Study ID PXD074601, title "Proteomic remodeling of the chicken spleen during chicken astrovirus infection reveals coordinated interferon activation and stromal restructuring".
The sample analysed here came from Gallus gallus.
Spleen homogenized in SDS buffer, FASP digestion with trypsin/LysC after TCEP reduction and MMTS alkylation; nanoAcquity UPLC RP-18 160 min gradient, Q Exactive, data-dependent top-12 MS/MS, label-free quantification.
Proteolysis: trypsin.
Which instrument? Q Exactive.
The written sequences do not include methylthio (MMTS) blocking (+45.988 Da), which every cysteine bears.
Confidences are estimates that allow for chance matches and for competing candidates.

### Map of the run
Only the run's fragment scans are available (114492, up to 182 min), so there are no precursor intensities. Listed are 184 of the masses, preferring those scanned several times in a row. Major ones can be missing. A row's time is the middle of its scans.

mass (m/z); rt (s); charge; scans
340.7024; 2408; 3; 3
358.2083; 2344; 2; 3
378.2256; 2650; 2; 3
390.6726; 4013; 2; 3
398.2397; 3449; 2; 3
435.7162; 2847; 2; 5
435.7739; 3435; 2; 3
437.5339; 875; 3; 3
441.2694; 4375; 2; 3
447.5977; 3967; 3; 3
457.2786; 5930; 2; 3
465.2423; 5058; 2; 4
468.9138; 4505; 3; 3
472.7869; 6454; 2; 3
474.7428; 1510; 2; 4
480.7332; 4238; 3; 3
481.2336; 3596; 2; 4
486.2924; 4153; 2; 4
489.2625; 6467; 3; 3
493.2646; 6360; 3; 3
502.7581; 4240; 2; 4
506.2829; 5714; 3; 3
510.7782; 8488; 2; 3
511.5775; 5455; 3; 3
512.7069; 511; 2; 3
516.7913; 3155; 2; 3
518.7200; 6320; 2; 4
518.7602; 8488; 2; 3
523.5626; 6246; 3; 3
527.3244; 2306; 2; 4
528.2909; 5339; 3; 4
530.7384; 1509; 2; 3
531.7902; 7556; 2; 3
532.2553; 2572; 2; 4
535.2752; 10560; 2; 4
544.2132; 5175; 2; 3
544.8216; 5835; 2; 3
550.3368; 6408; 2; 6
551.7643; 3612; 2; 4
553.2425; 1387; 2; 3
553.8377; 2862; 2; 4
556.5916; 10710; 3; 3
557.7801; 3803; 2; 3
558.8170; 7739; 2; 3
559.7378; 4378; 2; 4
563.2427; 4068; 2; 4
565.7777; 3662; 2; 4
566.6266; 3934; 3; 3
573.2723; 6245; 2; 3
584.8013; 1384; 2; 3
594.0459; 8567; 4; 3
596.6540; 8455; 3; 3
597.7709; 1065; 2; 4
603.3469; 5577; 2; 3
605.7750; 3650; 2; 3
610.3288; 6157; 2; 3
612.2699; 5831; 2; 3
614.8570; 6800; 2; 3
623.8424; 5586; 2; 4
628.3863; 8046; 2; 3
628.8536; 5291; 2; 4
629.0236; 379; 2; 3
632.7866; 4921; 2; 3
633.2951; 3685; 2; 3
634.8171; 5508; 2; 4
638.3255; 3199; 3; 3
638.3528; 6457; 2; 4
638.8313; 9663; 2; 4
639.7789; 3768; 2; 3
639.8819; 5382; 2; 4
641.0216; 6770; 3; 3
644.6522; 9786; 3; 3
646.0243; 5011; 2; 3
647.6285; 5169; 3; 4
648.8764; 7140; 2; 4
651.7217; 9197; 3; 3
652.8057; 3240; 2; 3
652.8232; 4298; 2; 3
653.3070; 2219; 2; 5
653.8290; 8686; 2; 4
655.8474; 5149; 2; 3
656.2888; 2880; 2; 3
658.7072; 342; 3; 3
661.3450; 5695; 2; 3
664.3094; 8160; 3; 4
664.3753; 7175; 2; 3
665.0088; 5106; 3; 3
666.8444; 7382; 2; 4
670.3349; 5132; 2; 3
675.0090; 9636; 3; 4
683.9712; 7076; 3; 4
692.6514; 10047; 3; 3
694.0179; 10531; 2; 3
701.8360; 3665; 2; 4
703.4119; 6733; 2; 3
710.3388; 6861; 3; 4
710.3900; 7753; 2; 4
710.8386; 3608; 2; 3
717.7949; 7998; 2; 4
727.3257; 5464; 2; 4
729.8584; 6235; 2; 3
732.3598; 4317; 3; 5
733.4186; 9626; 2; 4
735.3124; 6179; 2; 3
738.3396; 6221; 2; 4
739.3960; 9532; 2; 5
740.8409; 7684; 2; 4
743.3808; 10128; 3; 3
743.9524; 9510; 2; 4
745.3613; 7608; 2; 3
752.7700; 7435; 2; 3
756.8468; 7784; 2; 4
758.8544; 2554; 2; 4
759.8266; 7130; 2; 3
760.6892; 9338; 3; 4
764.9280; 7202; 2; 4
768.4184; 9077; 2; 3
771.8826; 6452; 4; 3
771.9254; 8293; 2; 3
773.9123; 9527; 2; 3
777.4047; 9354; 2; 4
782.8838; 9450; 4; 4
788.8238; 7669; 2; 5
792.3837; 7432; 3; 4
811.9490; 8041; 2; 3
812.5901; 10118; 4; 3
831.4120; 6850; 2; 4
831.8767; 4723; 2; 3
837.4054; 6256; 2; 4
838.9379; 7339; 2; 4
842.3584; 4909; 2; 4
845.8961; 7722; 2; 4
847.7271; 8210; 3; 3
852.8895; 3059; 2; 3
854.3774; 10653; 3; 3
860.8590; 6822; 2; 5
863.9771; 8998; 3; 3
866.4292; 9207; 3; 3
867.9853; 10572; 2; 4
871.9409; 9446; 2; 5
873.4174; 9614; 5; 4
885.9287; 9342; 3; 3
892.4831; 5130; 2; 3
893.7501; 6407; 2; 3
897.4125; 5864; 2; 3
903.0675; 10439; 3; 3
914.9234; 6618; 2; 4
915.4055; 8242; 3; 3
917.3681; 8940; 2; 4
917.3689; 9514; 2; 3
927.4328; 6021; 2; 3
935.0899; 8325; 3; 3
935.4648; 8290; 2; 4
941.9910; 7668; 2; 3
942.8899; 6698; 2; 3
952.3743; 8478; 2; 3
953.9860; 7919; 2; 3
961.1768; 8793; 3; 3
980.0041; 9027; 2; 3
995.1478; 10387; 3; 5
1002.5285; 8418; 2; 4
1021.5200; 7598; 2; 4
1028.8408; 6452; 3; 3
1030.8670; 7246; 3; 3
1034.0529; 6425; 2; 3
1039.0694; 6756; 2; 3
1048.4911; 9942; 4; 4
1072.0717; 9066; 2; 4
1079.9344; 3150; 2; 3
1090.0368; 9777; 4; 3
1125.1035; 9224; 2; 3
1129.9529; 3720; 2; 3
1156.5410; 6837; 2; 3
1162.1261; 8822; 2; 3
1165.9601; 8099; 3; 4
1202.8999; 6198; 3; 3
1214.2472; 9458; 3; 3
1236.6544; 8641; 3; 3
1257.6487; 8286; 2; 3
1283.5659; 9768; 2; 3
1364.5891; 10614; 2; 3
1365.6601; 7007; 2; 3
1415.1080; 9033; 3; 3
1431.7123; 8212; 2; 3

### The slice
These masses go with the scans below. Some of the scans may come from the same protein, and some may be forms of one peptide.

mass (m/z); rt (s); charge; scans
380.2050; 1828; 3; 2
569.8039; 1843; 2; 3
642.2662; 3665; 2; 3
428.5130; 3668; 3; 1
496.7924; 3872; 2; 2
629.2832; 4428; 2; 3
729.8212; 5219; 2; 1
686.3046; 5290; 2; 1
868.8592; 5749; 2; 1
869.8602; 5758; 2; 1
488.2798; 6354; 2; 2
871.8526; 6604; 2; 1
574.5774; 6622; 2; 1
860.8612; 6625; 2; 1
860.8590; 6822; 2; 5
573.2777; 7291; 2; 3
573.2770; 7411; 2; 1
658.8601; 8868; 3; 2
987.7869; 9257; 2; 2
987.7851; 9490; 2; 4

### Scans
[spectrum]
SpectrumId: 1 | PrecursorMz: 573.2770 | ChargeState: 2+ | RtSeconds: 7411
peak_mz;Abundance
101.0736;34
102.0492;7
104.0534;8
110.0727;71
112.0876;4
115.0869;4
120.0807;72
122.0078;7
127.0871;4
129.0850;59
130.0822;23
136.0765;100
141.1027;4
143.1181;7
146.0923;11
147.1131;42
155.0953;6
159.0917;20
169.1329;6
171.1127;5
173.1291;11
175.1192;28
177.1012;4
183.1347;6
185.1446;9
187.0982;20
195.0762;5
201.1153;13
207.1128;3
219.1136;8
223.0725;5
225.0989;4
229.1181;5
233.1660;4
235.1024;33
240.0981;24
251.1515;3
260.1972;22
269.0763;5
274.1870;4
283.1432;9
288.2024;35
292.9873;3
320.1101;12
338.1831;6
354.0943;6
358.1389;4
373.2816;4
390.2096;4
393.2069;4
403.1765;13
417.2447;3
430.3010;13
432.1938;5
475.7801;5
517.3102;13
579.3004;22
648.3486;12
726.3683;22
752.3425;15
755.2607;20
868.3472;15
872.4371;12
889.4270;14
Matched peaks:
m/z 120.0807: F immonium
m/z 136.0765: Y immonium
m/z 147.1131: y1
m/z 240.0981: b2-NH3
m/z 260.1972: y2
m/z 320.1101: CGI internal
m/z 354.0943: FCG internal
m/z 373.2816: y3
m/z 430.3010: y4
m/z 579.3004: y5
m/z 726.3683: y6
m/z 755.2607: b6-H2O
m/z 868.3472: b7-H2O
m/z 889.4270: y7
Putative peptide: QQYFCGILK 0.99
From: Albumin (ALB, P19121)

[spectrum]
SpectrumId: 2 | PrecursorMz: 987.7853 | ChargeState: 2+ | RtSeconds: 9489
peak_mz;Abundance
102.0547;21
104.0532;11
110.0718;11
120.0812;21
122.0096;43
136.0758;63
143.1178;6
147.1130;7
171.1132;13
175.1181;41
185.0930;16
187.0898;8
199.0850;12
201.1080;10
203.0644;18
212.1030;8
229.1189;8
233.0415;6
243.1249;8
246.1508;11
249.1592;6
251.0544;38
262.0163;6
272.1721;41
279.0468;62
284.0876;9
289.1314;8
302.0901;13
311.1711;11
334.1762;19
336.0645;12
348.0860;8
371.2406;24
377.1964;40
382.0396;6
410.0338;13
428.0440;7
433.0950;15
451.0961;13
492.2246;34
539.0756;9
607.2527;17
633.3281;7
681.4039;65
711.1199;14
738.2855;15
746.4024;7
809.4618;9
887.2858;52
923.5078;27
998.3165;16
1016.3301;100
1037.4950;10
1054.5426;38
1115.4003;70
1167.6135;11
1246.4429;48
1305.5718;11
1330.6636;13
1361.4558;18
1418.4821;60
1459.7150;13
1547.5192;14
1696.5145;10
Matched peaks:
m/z 102.0547: a1
m/z 104.0532: M immonium
m/z 175.1181: y1
m/z 229.1189: VE internal
m/z 251.0544: a2
m/z 279.0468: b2
m/z 377.1964: y3
m/z 410.0338: b3-H2O
m/z 428.0440: b3
m/z 451.0961: CEGD internal
m/z 492.2246: y4
m/z 539.0756: b4-H2O
m/z 607.2527: y5
m/z 711.1199: b6-H2O
m/z 738.2855: y6
m/z 887.2858: y7
m/z 998.3165: y8-H2O
m/z 1016.3301: y8
m/z 1115.4003: y9
m/z 1246.4429: y10
m/z 1361.4558: y11
m/z 1418.4821: y12
m/z 1547.5192: y13
m/z 1696.5145: y14
Putative peptide: ECCEGDMVECMDDMAR 0.99
From: Albumin (ALB, P19121)

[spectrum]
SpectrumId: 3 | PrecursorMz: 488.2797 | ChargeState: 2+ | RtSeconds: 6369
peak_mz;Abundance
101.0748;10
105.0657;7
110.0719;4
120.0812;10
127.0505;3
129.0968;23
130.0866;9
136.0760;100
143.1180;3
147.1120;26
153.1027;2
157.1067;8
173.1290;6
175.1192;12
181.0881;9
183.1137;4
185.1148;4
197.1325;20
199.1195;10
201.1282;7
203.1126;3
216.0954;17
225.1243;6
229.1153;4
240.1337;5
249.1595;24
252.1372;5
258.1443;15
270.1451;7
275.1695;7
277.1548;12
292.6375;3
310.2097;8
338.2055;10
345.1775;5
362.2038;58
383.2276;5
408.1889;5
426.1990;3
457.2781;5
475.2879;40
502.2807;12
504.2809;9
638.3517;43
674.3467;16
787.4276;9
Matched peaks:
m/z 130.0866: y1-NH3
m/z 136.0760: Y immonium
m/z 147.1120: y1
m/z 225.1243: b2
m/z 249.1595: IY-CO internal
m/z 258.1443: y2-NH3
m/z 275.1695: y2
m/z 277.1548: IY internal
m/z 310.2097: a3
m/z 338.2055: b3
m/z 345.1775: y3-NH3
m/z 362.2038: y3
m/z 457.2781: y4-H2O
m/z 475.2879: y4
m/z 638.3517: y5
Putative peptide: (pyro)-QLIYLSQK 0.99
From: Albumin (ALB, P19121)

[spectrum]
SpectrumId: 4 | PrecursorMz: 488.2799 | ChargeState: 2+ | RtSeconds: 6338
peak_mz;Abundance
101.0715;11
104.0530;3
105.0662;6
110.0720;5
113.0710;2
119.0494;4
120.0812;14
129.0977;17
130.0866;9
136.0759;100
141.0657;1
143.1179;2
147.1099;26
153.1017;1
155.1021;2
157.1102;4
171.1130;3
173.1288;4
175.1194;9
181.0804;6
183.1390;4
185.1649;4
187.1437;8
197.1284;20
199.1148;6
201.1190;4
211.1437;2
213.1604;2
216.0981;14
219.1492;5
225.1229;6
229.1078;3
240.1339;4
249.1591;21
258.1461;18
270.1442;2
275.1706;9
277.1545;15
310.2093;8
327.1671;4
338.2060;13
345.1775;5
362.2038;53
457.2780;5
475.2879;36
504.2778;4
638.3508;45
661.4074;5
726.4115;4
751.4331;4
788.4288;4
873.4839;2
The same precursor as scan 3. The peaks in common include that scan's b2, b3, y1, y2, y3, y4 and y5.
Matched peaks:
m/z 101.0715: Q immonium
m/z 130.0866: y1-NH3
m/z 136.0759: Y immonium
m/z 147.1099: y1
m/z 197.1284: a2
m/z 216.0981: SQ internal
m/z 225.1229: b2
m/z 249.1591: IY-CO internal
m/z 258.1461: y2-NH3
m/z 275.1706: y2
m/z 277.1545: IY internal
m/z 310.2093: a3
m/z 338.2060: b3
m/z 345.1775: y3-NH3
m/z 362.2038: y3
m/z 457.2780: y4-H2O
m/z 475.2879: y4
m/z 638.3508: y5
m/z 751.4331: y6
Putative peptide: (pyro)-QLIYLSQK 0.99
From: Albumin (ALB, P19121)

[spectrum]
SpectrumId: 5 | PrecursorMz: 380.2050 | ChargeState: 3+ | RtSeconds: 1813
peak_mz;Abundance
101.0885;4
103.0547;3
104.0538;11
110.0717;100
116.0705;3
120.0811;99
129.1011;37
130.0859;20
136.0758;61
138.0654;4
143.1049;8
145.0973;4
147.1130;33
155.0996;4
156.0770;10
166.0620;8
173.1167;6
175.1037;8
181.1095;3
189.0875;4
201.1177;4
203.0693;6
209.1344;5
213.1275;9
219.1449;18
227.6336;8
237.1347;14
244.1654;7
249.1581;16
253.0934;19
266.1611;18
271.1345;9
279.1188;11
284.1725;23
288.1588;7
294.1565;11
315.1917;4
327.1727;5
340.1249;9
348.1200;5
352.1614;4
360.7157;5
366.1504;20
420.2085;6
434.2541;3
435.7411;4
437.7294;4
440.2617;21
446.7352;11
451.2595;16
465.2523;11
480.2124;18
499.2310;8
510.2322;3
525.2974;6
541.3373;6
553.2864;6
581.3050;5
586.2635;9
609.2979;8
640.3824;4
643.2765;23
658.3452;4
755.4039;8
Matched peaks:
m/z 110.0717: H immonium
m/z 120.0811: F immonium
m/z 129.1011: y1-H2O
m/z 130.0859: y1-NH3
m/z 147.1130: y1
m/z 237.1347: VH internal
m/z 253.0934: HD internal
m/z 266.1611: y2-H2O
m/z 284.1725: y2
m/z 294.1565: GVH internal
m/z 340.1249: HDS internal
m/z 352.1614: VHD internal
m/z 437.7294: y8-H2O(2+)
m/z 440.2617: y4
m/z 446.7352: y8(2+)
m/z 499.2310: b4
m/z 586.2635: b5
m/z 640.3824: y6
m/z 755.4039: y7
Putative peptide: FVHDSIGVHK 0.99
From: Albumin (ALB, P19121)

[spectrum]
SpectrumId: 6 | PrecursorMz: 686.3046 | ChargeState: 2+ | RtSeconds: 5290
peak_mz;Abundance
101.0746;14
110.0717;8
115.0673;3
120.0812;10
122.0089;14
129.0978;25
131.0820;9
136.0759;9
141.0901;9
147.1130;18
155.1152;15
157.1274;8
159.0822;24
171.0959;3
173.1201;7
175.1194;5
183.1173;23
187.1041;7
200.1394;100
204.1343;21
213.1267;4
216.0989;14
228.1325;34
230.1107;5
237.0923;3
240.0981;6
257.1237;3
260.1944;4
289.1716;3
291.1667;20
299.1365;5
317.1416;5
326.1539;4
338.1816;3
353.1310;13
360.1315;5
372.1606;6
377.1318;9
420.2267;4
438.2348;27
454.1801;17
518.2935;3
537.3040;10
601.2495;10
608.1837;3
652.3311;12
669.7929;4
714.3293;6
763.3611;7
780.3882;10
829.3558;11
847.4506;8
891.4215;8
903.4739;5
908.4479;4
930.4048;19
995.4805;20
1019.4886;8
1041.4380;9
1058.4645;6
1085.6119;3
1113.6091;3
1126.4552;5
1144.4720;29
Matched peaks:
m/z 120.0812: F immonium
m/z 147.1130: y1
m/z 200.1394: a2
m/z 204.1343: y2
m/z 216.0989: SQ internal
m/z 228.1325: b2
m/z 257.1237: QQ internal
m/z 291.1667: y3
m/z 377.1318: b3
m/z 420.2267: y4-H2O
m/z 438.2348: y4
m/z 537.3040: y5
m/z 652.3311: y6
m/z 763.3611: y7-NH3
m/z 780.3882: y7
m/z 891.4215: y8-NH3
m/z 908.4479: y8
m/z 995.4805: y9
m/z 1144.4720: y10
Putative peptide: NLCSQQDVFSGK 0.99
From: Albumin (ALB, P19121)

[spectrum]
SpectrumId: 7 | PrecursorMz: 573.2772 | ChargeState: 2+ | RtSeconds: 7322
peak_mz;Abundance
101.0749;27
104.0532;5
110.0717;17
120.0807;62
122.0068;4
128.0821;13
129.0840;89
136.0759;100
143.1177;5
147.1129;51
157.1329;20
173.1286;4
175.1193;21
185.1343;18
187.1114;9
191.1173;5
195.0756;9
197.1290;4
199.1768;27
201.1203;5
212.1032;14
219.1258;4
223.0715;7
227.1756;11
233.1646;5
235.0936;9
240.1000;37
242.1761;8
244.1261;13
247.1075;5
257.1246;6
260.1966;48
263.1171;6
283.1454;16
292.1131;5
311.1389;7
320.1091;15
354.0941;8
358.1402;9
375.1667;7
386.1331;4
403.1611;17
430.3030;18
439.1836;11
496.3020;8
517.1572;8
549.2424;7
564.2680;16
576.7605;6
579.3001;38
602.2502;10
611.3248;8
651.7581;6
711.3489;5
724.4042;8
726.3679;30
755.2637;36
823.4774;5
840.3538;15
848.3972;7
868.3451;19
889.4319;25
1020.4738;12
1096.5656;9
Same precursor as scan 1. The peaks in common include scan 1's y1, y2, y4, y5, y6 and y7.
Matched peaks:
m/z 120.0807: F immonium
m/z 136.0759: Y immonium
m/z 147.1129: y1
m/z 227.1756: IL internal
m/z 240.1000: b2-NH3
m/z 257.1246: b2
m/z 260.1966: y2
m/z 283.1454: YF-CO internal
m/z 311.1389: YF internal
m/z 320.1091: CGI internal
m/z 354.0941: FCG internal
m/z 403.1611: b3-NH3
m/z 430.3030: y4
m/z 517.1572: YFCG internal
m/z 549.2424: b4-H2O
m/z 564.2680: precursor-H2O(2+)
m/z 579.3001: y5
m/z 726.3679: y6
m/z 755.2637: b6-H2O
m/z 868.3451: b7-H2O
m/z 889.4319: y7
Putative peptide: QQYFCGILK 0.99
From: Albumin (ALB, P19121)

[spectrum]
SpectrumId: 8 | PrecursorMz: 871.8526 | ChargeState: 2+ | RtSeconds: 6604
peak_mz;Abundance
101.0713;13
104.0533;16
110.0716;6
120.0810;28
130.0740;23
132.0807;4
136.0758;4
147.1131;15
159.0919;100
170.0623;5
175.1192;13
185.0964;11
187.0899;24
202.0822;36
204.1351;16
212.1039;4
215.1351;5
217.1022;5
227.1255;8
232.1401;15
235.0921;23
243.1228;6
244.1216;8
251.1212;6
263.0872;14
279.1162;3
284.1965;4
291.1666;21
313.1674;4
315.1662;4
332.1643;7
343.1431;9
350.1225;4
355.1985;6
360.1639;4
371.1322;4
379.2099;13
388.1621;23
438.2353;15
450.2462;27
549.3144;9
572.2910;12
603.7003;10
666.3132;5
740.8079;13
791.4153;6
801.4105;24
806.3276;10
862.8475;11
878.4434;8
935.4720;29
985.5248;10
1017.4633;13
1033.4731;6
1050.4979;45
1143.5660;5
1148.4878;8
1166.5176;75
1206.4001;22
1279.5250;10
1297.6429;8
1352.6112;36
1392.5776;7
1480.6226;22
Compared with scan 6, the neutral mass is about 371.10 Da heavier. Shared peaks include scan 6's y1, y2, y3 and y4. Shifted by that mass: that scan's y8 to 1279.5250 (y11 here).
Matched peaks:
m/z 101.0713: Q immonium
m/z 104.0533: M immonium
m/z 120.0810: F immonium
m/z 147.1131: y1
m/z 204.1351: y2
m/z 235.0921: a2
m/z 263.0872: b2
m/z 291.1666: y3
m/z 315.1662: SNL internal
m/z 350.1225: b3
m/z 438.2353: y4
m/z 740.8079: y13(2+)
m/z 806.3276: y14(2+)
m/z 862.8475: precursor-H2O(2+)
m/z 1017.4633: y9
m/z 1206.4001: b10
m/z 1279.5250: y11
m/z 1480.6226: y13
Putative peptide: MMSNLCSQQDVFSGK with a sodium ion in place of a proton (+21.982 Da); the site is not settled 0.90
From: Albumin (ALB, P19121)

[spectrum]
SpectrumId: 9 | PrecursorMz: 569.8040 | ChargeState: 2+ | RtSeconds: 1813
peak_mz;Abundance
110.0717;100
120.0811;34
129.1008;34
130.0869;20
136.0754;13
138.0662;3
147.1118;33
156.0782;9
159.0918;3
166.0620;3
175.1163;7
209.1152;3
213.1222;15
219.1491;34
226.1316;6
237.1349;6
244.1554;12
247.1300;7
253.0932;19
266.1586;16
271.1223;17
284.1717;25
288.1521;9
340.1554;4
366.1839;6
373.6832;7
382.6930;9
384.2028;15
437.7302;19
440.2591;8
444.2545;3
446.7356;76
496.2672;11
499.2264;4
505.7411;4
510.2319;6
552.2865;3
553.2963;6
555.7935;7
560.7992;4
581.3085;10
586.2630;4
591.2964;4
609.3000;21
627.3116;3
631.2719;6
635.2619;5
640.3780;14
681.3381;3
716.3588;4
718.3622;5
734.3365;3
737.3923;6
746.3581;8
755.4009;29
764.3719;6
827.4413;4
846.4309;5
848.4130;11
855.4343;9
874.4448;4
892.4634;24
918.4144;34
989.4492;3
Same neutral mass as scan 5, at another charge and at about the same time. The peaks in common include that scan's b4, b5, y1, y2, y4, y6, y7 and y8(2+).
Matched peaks:
m/z 110.0717: H immonium
m/z 120.0811: F immonium
m/z 129.1008: y1-H2O
m/z 130.0869: y1-NH3
m/z 147.1118: y1
m/z 219.1491: a2
m/z 237.1349: VH internal
m/z 253.0932: HD internal
m/z 266.1586: y2-H2O
m/z 284.1717: y2
m/z 384.2028: b3
m/z 437.7302: y8-H2O(2+)
m/z 440.2591: y4
m/z 446.7356: y8(2+)
m/z 496.2672: y9(2+)
m/z 499.2264: b4
m/z 560.7992: precursor-H2O(2+)
m/z 586.2630: b5
m/z 640.3780: y6
m/z 681.3381: b6-H2O
m/z 737.3923: y7-H2O
m/z 755.4009: y7
m/z 827.4413: a8
m/z 855.4343: b8
m/z 874.4448: y8-H2O
m/z 892.4634: y8
Putative peptide: FVHDSIGVHK 0.99
From: Albumin (ALB, P19121)

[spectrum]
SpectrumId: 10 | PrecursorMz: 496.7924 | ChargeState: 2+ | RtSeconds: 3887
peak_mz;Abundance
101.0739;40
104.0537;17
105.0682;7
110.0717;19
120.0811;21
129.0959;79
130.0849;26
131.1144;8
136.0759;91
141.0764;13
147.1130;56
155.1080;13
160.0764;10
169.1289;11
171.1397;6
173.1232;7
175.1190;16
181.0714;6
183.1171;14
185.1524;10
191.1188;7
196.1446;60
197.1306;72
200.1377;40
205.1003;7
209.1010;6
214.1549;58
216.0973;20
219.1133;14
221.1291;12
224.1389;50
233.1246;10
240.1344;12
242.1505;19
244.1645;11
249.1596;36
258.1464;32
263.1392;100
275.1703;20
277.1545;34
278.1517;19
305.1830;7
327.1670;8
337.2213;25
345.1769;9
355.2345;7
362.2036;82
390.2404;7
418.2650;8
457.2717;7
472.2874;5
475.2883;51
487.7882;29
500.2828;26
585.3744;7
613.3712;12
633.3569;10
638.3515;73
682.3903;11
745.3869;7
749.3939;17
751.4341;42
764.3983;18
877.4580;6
Against scan 4, this peptide measures about 17.02 Da heavier. The peaks in common include that scan's y1, y2, y3, y4, y5 and y6. Shifted by that mass: that scan's b2 to 242.1505, b3 to 355.2345.
Matched peaks:
m/z 130.0849: y1-NH3
m/z 136.0759: Y immonium
m/z 147.1130: y1
m/z 214.1549: a2
m/z 216.0973: SQ internal
m/z 224.1389: b2-H2O
m/z 242.1505: b2
m/z 249.1596: IY-CO internal
m/z 258.1464: y2-NH3
m/z 275.1703: y2
m/z 277.1545: IY internal
m/z 337.2213: b3-H2O
m/z 345.1769: y3-NH3
m/z 355.2345: b3
m/z 362.2036: y3
m/z 390.2404: LIY internal
m/z 475.2883: y4
m/z 487.7882: precursor-H2O(2+)
m/z 500.2828: b4-H2O
m/z 613.3712: b5-H2O
m/z 638.3515: y5
m/z 751.4341: y6
Putative peptide: QLIYLSQK 0.99
From: Albumin (ALB, P19121)

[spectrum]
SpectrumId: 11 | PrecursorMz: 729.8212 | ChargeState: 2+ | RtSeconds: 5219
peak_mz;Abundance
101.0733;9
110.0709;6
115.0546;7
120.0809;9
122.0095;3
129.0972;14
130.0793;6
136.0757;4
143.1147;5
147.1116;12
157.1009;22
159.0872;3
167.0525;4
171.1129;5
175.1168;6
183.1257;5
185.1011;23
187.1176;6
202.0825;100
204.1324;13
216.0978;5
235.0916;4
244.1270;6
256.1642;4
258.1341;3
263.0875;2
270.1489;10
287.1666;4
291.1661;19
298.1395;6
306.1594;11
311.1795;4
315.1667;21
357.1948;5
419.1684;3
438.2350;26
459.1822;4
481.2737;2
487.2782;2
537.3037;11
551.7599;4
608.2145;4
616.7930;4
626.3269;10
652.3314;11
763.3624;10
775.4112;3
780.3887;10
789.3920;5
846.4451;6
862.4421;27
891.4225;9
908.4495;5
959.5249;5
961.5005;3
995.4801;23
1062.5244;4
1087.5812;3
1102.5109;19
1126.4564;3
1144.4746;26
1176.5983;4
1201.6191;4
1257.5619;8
Compared with scan 6, this peptide measures about 87.03 Da heavier. Recurring here: scan 6's y3, y4, y5, y6, y7, y8, y9 and y10. Moved by the same mass: scan 6's b2 to 315.1667 (b3 here).
Matched peaks:
m/z 120.0809: F immonium
m/z 147.1116: y1
m/z 202.0825: b2
m/z 204.1324: y2
m/z 216.0978: SQ internal
m/z 235.0916: LC-CO internal
m/z 263.0875: LC internal
m/z 291.1661: y3
m/z 298.1395: b3-NH3
m/z 315.1667: b3
m/z 438.2350: y4
m/z 459.1822: SQQD internal
m/z 537.3037: y5
m/z 652.3314: y6
m/z 763.3624: y7-NH3
m/z 780.3887: y7
m/z 891.4225: y8-NH3
m/z 908.4495: y8
m/z 995.4801: y9
m/z 1126.4564: y10-H2O
m/z 1144.4746: y10
m/z 1257.5619: y11
Putative peptide: SNLCSQQDVFSGK 0.99
From: Albumin (ALB, P19121)

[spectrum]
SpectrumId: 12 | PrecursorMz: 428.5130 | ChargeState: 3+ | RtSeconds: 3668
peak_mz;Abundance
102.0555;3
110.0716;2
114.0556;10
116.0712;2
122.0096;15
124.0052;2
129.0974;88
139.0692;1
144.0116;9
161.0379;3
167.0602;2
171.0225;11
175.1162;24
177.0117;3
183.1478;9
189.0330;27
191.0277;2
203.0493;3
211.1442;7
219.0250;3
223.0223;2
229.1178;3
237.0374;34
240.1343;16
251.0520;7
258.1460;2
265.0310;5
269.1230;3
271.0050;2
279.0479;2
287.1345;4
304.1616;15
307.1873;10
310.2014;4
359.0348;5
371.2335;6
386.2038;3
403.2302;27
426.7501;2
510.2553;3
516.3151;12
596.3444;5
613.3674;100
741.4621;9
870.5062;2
Matched peaks:
m/z 102.0555: E immonium
m/z 175.1162: y1
m/z 183.1478: PI-CO internal
m/z 211.1442: PI internal
m/z 229.1178: VE internal
m/z 237.0374: a2
m/z 240.1343: EK-H2O internal
m/z 251.0520: CE-CO internal
m/z 258.1460: EK internal
m/z 265.0310: b2
m/z 279.0479: CE internal
m/z 287.1345: y2-NH3
m/z 304.1616: y2
m/z 307.1873: y5(2+)
m/z 371.2335: y6(2+)
m/z 386.2038: y3-NH3
m/z 403.2302: y3
m/z 426.7501: y7-H2O(2+)
m/z 510.2553: y8(2+)
m/z 516.3151: y4
m/z 596.3444: y5-NH3
m/z 613.3674: y5
m/z 741.4621: y6
m/z 870.5062: y7
Putative peptide: DCCEKPIVER 0.99
From: Albumin (ALB, P19121)

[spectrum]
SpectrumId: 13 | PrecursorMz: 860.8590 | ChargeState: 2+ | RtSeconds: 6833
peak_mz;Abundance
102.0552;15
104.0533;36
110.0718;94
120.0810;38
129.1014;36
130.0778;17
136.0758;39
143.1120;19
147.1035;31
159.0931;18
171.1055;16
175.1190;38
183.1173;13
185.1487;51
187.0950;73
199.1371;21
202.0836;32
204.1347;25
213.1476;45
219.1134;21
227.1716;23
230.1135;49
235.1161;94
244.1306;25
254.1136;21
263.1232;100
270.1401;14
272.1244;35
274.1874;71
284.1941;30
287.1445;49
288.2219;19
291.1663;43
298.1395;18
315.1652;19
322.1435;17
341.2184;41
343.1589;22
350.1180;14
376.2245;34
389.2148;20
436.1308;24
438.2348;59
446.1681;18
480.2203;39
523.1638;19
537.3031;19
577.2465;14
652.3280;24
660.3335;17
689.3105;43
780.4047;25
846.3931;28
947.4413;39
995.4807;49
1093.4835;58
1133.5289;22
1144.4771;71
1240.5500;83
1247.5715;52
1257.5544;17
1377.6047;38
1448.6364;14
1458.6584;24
Compared with scan 8, this peptide measures about 21.99 Da lighter. Recurring here: scan 8's b3, y2, y3 and y4. Shifted by that mass: scan 8's y9 to 995.4807, y11 to 1257.5544.
Matched peaks:
m/z 104.0533: M immonium
m/z 120.0810: F immonium
m/z 129.1014: y1-H2O
m/z 204.1347: y2
m/z 291.1663: y3
m/z 315.1652: SNL internal
m/z 343.1589: QDV internal
m/z 350.1180: b3
m/z 438.2348: y4
m/z 537.3031: y5
m/z 577.2465: b5
m/z 652.3280: y6
m/z 995.4807: y9
m/z 1144.4771: y10
m/z 1257.5544: y11
Putative peptide: MMSNLCSQQDVFSGK 0.99
From: Albumin (ALB, P19121)

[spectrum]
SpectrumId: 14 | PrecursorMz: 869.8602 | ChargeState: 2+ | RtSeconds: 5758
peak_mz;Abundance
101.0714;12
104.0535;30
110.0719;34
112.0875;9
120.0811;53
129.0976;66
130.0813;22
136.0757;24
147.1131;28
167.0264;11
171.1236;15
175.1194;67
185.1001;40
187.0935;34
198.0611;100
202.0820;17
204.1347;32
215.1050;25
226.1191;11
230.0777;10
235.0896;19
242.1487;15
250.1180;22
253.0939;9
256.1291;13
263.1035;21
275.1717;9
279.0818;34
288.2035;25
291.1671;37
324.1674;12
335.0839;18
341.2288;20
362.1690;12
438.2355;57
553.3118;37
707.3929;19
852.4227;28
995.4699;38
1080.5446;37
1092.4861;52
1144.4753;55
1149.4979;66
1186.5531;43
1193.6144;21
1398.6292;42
Matched peaks:
m/z 101.0714: Q immonium
m/z 104.0535: M immonium
m/z 120.0811: F immonium
m/z 147.1131: y1
m/z 204.1347: y2
m/z 279.0818: b2
m/z 291.1671: y3
m/z 362.1690: DVF internal
m/z 438.2355: y4
m/z 1144.4753: y10
Putative peptide: MM(ox)SNLCSQQDVFSGK with an M+2 precursor 0.50 or M(ox)MSNLCSQQDVFSGK with an M+2 precursor 0.45
From: Albumin (ALB, P19121)

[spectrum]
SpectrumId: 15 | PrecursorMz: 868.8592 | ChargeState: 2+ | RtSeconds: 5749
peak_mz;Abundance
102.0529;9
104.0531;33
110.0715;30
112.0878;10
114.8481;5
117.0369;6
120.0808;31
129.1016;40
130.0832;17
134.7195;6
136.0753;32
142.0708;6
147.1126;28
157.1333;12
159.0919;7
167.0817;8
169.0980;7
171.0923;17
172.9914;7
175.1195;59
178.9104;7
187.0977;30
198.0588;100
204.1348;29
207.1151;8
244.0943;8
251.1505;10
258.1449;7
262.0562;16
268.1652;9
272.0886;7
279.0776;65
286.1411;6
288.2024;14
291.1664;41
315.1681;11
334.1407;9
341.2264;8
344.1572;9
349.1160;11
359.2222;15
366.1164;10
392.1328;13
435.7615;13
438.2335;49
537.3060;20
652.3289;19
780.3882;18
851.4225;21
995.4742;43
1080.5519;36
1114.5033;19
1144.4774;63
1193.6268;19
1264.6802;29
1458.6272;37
Relative to scan 13, the neutral mass is about 16.00 Da heavier. The peaks in common include scan 13's y2, y3, y4, y5, y6, y9 and y10. Shifted by that mass: scan 13's b3 to 366.1164.
Matched peaks:
m/z 104.0531: M immonium
m/z 120.0808: F immonium
m/z 129.1016: y1-H2O
m/z 147.1126: y1
m/z 204.1348: y2
m/z 244.0943: QD internal
m/z 279.0776: b2
m/z 291.1664: y3
m/z 315.1681: SNL internal
m/z 344.1572: SQQ internal
m/z 349.1160: M(ox)SN internal
m/z 366.1164: b3
m/z 438.2335: y4
m/z 537.3060: y5
m/z 652.3289: y6
m/z 780.3882: y7
m/z 995.4742: y9
m/z 1144.4774: y10
m/z 1458.6272: y13
Putative peptide: MM(ox)SNLCSQQDVFSGK 0.85 or M(ox)MSNLCSQQDVFSGK 0.10
From: Albumin (ALB, P19121)

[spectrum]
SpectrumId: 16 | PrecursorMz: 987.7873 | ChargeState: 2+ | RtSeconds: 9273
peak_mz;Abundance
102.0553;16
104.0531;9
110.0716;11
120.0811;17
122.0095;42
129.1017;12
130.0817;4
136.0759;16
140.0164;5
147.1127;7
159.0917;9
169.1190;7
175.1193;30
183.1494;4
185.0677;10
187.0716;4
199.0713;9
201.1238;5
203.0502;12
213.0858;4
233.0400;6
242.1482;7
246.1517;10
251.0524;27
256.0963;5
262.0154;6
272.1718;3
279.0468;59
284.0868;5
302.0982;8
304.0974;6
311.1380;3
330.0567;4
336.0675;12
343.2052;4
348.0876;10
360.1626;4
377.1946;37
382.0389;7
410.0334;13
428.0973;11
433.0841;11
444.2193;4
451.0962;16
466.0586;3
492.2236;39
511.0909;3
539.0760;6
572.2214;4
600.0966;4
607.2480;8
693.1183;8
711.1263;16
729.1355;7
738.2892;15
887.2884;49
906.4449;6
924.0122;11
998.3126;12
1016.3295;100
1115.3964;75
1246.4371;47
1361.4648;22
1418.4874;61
Same precursor as scan 2, but 4 min earlier. Recurring here: scan 2's y5, y6, y7, y8, y9, y10, y11 and y12.
Matched peaks:
m/z 102.0553: a1
m/z 104.0531: M immonium
m/z 175.1193: y1
m/z 187.0716: EG internal
m/z 251.0524: a2
m/z 279.0468: b2
m/z 284.0868: EGD-H2O internal
m/z 302.0982: EGD internal
m/z 304.0974: GDM internal
m/z 336.0675: CEG internal
m/z 377.1946: y3
m/z 410.0334: b3-H2O
m/z 451.0962: CEGD internal
m/z 492.2236: y4
m/z 539.0760: b4-H2O
m/z 607.2480: y5
m/z 711.1263: b6-H2O
m/z 729.1355: b6
m/z 738.2892: y6
m/z 887.2884: y7
m/z 998.3126: y8-H2O
m/z 1016.3295: y8
m/z 1115.3964: y9
m/z 1246.4371: y10
m/z 1361.4648: y11
m/z 1418.4874: y12
Putative peptide: ECCEGDMVECMDDMAR 0.99
From: Albumin (ALB, P19121)

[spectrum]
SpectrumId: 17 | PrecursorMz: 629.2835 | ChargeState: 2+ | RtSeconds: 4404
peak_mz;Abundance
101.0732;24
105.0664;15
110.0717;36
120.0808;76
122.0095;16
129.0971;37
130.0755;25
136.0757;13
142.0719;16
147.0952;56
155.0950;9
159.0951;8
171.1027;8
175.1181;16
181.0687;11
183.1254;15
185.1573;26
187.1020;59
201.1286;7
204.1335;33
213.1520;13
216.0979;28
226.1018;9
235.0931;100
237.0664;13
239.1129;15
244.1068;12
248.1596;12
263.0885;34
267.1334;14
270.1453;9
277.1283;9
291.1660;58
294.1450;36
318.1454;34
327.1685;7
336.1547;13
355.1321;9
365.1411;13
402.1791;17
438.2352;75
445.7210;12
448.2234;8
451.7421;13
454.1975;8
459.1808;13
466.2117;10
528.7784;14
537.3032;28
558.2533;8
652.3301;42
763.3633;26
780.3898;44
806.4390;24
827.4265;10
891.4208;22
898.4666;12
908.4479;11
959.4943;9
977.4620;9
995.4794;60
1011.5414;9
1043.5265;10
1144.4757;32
Relative to scan 6, the neutral mass is about 114.04 Da lighter. The peaks in common include scan 6's y3, y4, y5, y6, y7, y8, y9 and y10. Shifted by that mass: scan 6's b3 to 263.0885 (b2 here).
Matched peaks:
m/z 120.0808: F immonium
m/z 204.1335: y2
m/z 216.0979: SQ internal
m/z 235.0931: a2
m/z 263.0885: b2
m/z 291.1660: y3
m/z 438.2352: y4
m/z 445.7210: y8-H2O(2+)
m/z 459.1808: SQQD internal
m/z 537.3032: y5
m/z 652.3301: y6
m/z 763.3633: y7-NH3
m/z 780.3898: y7
m/z 891.4208: y8-NH3
m/z 908.4479: y8
m/z 977.4620: y9-H2O
m/z 995.4794: y9
m/z 1144.4757: y10
Putative peptide: LCSQQDVFSGK 0.99
From: Albumin (ALB, P19121)

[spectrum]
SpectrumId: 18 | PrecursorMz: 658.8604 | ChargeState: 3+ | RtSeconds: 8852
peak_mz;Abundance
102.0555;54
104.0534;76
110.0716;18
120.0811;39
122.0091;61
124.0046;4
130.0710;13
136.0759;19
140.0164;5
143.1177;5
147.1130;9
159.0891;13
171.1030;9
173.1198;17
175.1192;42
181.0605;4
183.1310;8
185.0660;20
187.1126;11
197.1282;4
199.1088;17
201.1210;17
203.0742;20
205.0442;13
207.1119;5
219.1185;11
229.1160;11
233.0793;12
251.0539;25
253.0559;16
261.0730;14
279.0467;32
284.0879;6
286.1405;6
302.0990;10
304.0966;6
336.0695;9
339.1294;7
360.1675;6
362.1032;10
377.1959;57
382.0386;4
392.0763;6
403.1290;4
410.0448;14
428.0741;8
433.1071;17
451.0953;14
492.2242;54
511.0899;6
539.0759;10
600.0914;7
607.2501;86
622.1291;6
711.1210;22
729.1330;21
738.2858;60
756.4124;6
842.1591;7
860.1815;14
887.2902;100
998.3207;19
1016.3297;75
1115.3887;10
The same neutral mass as scan 16, in a different charge state, but 7 min earlier. The peaks in common include scan 16's y1, y3, y4, y5, y6, y7, y8 and y9.
Matched peaks:
m/z 102.0555: a1
m/z 104.0534: M immonium
m/z 175.1192: y1
m/z 229.1160: VE internal
m/z 251.0539: a2
m/z 279.0467: b2
m/z 284.0879: EGD-H2O internal
m/z 302.0990: EGD internal
m/z 304.0966: GDM internal
m/z 336.0695: CEG internal
m/z 360.1675: y3-NH3
m/z 362.1032: MDD internal
m/z 377.1959: y3
m/z 451.0953: CEGD internal
m/z 492.2242: y4
m/z 539.0759: b4-H2O
m/z 607.2501: y5
m/z 711.1210: b6-H2O
m/z 729.1330: b6
m/z 738.2858: y6
m/z 842.1591: b7-H2O
m/z 860.1815: b7
m/z 887.2902: y7
m/z 998.3207: y8-H2O
m/z 1016.3297: y8
m/z 1115.3887: y9
Putative peptide: ECCEGDMVECMDDMAR 0.99
From: Albumin (ALB, P19121)

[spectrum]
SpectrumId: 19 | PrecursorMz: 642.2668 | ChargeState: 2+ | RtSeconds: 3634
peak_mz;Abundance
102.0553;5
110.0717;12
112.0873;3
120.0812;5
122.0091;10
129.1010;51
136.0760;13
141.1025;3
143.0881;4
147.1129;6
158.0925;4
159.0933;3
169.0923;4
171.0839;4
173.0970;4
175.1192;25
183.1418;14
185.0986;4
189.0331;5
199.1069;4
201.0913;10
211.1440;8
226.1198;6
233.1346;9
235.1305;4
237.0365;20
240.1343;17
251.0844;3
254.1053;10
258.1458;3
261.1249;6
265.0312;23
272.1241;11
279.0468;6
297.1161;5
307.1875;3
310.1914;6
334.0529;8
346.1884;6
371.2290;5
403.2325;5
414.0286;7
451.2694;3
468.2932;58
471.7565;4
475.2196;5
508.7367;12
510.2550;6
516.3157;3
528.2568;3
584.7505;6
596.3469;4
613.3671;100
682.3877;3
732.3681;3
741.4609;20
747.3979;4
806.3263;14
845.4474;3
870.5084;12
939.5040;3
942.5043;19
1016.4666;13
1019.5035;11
Same neutral mass as scan 12, at another charge. Shared peaks include that scan's y1, y3, y4, y5, y5(2+), y6, y7 and y8(2+).
Matched peaks:
m/z 102.0553: E immonium
m/z 112.0873: R-NH3 immonium
m/z 158.0925: y1-NH3
m/z 175.1192: y1
m/z 237.0365: a2
m/z 265.0312: b2
m/z 307.1875: y5(2+)
m/z 403.2325: y3
m/z 414.0286: b3
m/z 510.2550: y8(2+)
m/z 516.3157: y4
m/z 584.7505: y9(2+)
m/z 596.3469: y5-NH3
m/z 613.3671: y5
m/z 741.4609: y6
m/z 870.5084: y7
m/z 1019.5035: y8
Putative peptide: DCCEKPIVER 0.99
From: Albumin (ALB, P19121)
Probable co-eluting peptide: EAAAPYVDPPVR (2+), giving b3 272.1241, y4 468.2932, y6 682.3877, y7 845.4474, y8 942.5043

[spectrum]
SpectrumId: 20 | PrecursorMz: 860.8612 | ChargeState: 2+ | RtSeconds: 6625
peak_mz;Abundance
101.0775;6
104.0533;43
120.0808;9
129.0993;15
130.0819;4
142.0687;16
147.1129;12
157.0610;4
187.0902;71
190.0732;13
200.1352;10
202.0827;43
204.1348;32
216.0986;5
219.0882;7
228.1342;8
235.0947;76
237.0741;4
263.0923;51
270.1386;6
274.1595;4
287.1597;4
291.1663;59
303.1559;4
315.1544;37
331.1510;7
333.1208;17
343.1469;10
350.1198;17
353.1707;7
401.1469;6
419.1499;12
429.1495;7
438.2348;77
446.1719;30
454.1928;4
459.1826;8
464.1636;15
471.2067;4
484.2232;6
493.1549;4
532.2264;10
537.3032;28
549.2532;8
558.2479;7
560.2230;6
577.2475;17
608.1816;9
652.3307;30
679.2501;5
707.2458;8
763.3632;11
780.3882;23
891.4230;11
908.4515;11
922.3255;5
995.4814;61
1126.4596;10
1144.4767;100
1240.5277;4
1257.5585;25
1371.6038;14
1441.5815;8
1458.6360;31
The same precursor as scan 13, but 3 min earlier. The peaks in common include that scan's y2, y3, y4, y5, y6, y9, y10 and y11.
Matched peaks:
m/z 104.0533: M immonium
m/z 120.0808: F immonium
m/z 147.1129: y1
m/z 202.0827: SN internal
m/z 204.1348: y2
m/z 216.0986: SQ internal
m/z 228.1342: NL internal
m/z 235.0947: a2
m/z 291.1663: y3
m/z 333.1208: MSN internal
m/z 350.1198: b3
m/z 438.2348: y4
m/z 459.1826: SQQD internal
m/z 464.1636: b4
m/z 493.1549: CSQQ internal
m/z 537.3032: y5
m/z 549.2532: a5
m/z 560.2230: b5-NH3
m/z 577.2475: b5
m/z 652.3307: y6
m/z 763.3632: y7-NH3
m/z 780.3882: y7
m/z 891.4230: y8-NH3
m/z 908.4515: y8
m/z 995.4814: y9
m/z 1126.4596: y10-H2O
m/z 1144.4767: y10
m/z 1240.5277: y11-NH3
m/z 1257.5585: y11
m/z 1371.6038: y12
m/z 1458.6360: y13
Putative peptide: MMSNLCSQQDVFSGK 0.99
From: Albumin (ALB, P19121)

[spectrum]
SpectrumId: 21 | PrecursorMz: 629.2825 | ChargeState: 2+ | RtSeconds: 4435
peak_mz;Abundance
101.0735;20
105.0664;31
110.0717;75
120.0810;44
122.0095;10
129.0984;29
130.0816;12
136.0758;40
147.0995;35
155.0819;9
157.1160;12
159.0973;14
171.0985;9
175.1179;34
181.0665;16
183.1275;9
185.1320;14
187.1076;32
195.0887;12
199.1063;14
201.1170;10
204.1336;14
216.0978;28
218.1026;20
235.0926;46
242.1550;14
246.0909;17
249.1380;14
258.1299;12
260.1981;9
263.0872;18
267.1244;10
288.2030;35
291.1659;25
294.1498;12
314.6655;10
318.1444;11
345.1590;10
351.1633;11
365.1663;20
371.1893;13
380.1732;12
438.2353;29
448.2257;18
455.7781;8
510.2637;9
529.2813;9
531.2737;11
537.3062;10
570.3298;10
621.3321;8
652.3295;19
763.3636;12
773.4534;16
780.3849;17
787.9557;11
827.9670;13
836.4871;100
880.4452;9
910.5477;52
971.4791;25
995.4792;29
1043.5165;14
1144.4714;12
Same precursor as scan 17. The peaks in common include scan 17's y2, y3, y4, y5, y6, y7, y9 and y10.
Matched peaks:
m/z 120.0810: F immonium
m/z 187.1076: y2-NH3
m/z 204.1336: y2
m/z 235.0926: a2
m/z 263.0872: b2
m/z 291.1659: y3
m/z 438.2353: y4
m/z 537.3062: y5
m/z 652.3295: y6
m/z 763.3636: y7-NH3
m/z 780.3849: y7
m/z 995.4792: y9
m/z 1144.4714: y10
Putative peptide: LCSQQDVFSGK 0.99
From: Albumin (ALB, P19121)

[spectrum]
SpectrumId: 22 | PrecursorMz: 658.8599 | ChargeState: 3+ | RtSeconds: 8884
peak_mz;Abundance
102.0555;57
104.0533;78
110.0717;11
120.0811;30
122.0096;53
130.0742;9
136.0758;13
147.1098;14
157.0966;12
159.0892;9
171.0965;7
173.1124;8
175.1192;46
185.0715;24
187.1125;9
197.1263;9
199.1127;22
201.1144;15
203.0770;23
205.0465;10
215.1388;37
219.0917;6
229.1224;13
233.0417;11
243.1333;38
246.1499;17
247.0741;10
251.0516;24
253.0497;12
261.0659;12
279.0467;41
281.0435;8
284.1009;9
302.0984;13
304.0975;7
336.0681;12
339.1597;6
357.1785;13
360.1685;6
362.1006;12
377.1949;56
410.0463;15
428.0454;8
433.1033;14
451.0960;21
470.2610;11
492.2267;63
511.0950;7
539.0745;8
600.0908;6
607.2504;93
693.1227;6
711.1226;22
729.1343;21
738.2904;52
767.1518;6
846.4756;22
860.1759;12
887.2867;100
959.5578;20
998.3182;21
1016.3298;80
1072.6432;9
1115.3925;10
Same precursor as scan 18. The peaks in common include that scan's y1, y3, y4, y5, y6, y7, y8 and y9.
Matched peaks:
m/z 102.0555: a1
m/z 104.0533: M immonium
m/z 175.1192: y1
m/z 247.0741: DM internal
m/z 251.0516: a2
m/z 253.0497: CM-CO internal
m/z 279.0467: b2
m/z 281.0435: CM internal
m/z 302.0984: EGD internal
m/z 304.0975: GDM internal
m/z 336.0681: CEG internal
m/z 360.1685: y3-NH3
m/z 362.1006: MDD internal
m/z 377.1949: y3
m/z 428.0454: b3
m/z 451.0960: CEGD internal
m/z 492.2267: y4
m/z 511.0950: CMDD internal
m/z 539.0745: b4-H2O
m/z 607.2504: y5
m/z 711.1226: b6-H2O
m/z 729.1343: b6
m/z 738.2904: y6
m/z 860.1759: b7
m/z 887.2867: y7
m/z 998.3182: y8-H2O
m/z 1016.3298: y8
m/z 1115.3925: y9
Putative peptide: ECCEGDMVECMDDMAR 0.99
From: Albumin (ALB, P19121)

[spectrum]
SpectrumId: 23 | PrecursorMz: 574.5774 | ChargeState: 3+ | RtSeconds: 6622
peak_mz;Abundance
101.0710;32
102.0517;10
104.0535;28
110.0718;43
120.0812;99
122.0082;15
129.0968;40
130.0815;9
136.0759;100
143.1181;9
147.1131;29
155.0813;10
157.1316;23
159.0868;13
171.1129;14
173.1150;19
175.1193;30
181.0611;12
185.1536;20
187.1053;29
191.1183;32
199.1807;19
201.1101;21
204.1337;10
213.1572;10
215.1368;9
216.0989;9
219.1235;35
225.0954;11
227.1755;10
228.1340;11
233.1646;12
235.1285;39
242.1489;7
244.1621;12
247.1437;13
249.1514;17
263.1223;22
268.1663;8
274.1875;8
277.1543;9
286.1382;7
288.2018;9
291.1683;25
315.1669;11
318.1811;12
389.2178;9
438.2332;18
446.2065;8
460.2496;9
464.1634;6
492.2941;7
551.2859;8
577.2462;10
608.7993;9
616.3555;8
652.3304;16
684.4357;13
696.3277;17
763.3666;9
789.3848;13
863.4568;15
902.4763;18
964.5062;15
Matched peaks:
m/z 101.0710: Q immonium
m/z 104.0535: M immonium
m/z 120.0812: F immonium
m/z 147.1131: y1
m/z 187.1053: y2-NH3
m/z 204.1337: y2
m/z 291.1683: y3
m/z 315.1669: SNL internal
m/z 438.2332: y4
m/z 446.2065: MSNL internal
m/z 464.1634: b4
m/z 577.2462: b5
m/z 652.3304: y6
m/z 763.3666: y7-NH3
Putative peptide: MMSNLCSQQDVFSGK with an M+1 precursor 0.99
From: Albumin (ALB, P19121)

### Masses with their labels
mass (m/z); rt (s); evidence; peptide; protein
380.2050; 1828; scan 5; FVHDSIGVHK; ALB
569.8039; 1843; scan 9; FVHDSIGVHK; ALB
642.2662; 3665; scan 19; DCCEKPIVER; ALB
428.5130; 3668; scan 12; DCCEKPIVER; ALB
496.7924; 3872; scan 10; QLIYLSQK; ALB
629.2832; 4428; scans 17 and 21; LCSQQDVFSGK; ALB
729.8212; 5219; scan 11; SNLCSQQDVFSGK; ALB
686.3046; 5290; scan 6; NLCSQQDVFSGK; ALB
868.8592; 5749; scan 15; MM(ox)SNLCSQQDVFSGK (site uncertain); ALB
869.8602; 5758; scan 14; MM(ox)SNLCSQQDVFSGK with an M+2 precursor (site uncertain); ALB
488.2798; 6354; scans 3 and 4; (pyro)-QLIYLSQK; ALB
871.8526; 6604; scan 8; MMSNLCSQQDVFSGK with a sodium ion in place of a proton (+21.982 Da) (unlocalised); ALB
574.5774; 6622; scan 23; MMSNLCSQQDVFSGK with an M+1 precursor; ALB
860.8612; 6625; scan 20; MMSNLCSQQDVFSGK; ALB
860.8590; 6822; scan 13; MMSNLCSQQDVFSGK; ALB
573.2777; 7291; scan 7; QQYFCGILK; ALB
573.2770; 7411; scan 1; QQYFCGILK; ALB
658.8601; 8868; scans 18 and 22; ECCEGDMVECMDDMAR; ALB
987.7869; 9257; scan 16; ECCEGDMVECMDDMAR; ALB
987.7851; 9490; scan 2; ECCEGDMVECMDDMAR; ALB

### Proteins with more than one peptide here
- Scans 1, 2, 3, 4, 5, 6, 7, 8, 9, 10, 11, 12, 13, 14, 15, 16, 17, 18, 19, 20, 21, 22 and 23: 9 peptides of Albumin (ALB, P19121). These scans cover residues 224-232, 243-250, 262-302 and 305-314 of its 615 residues.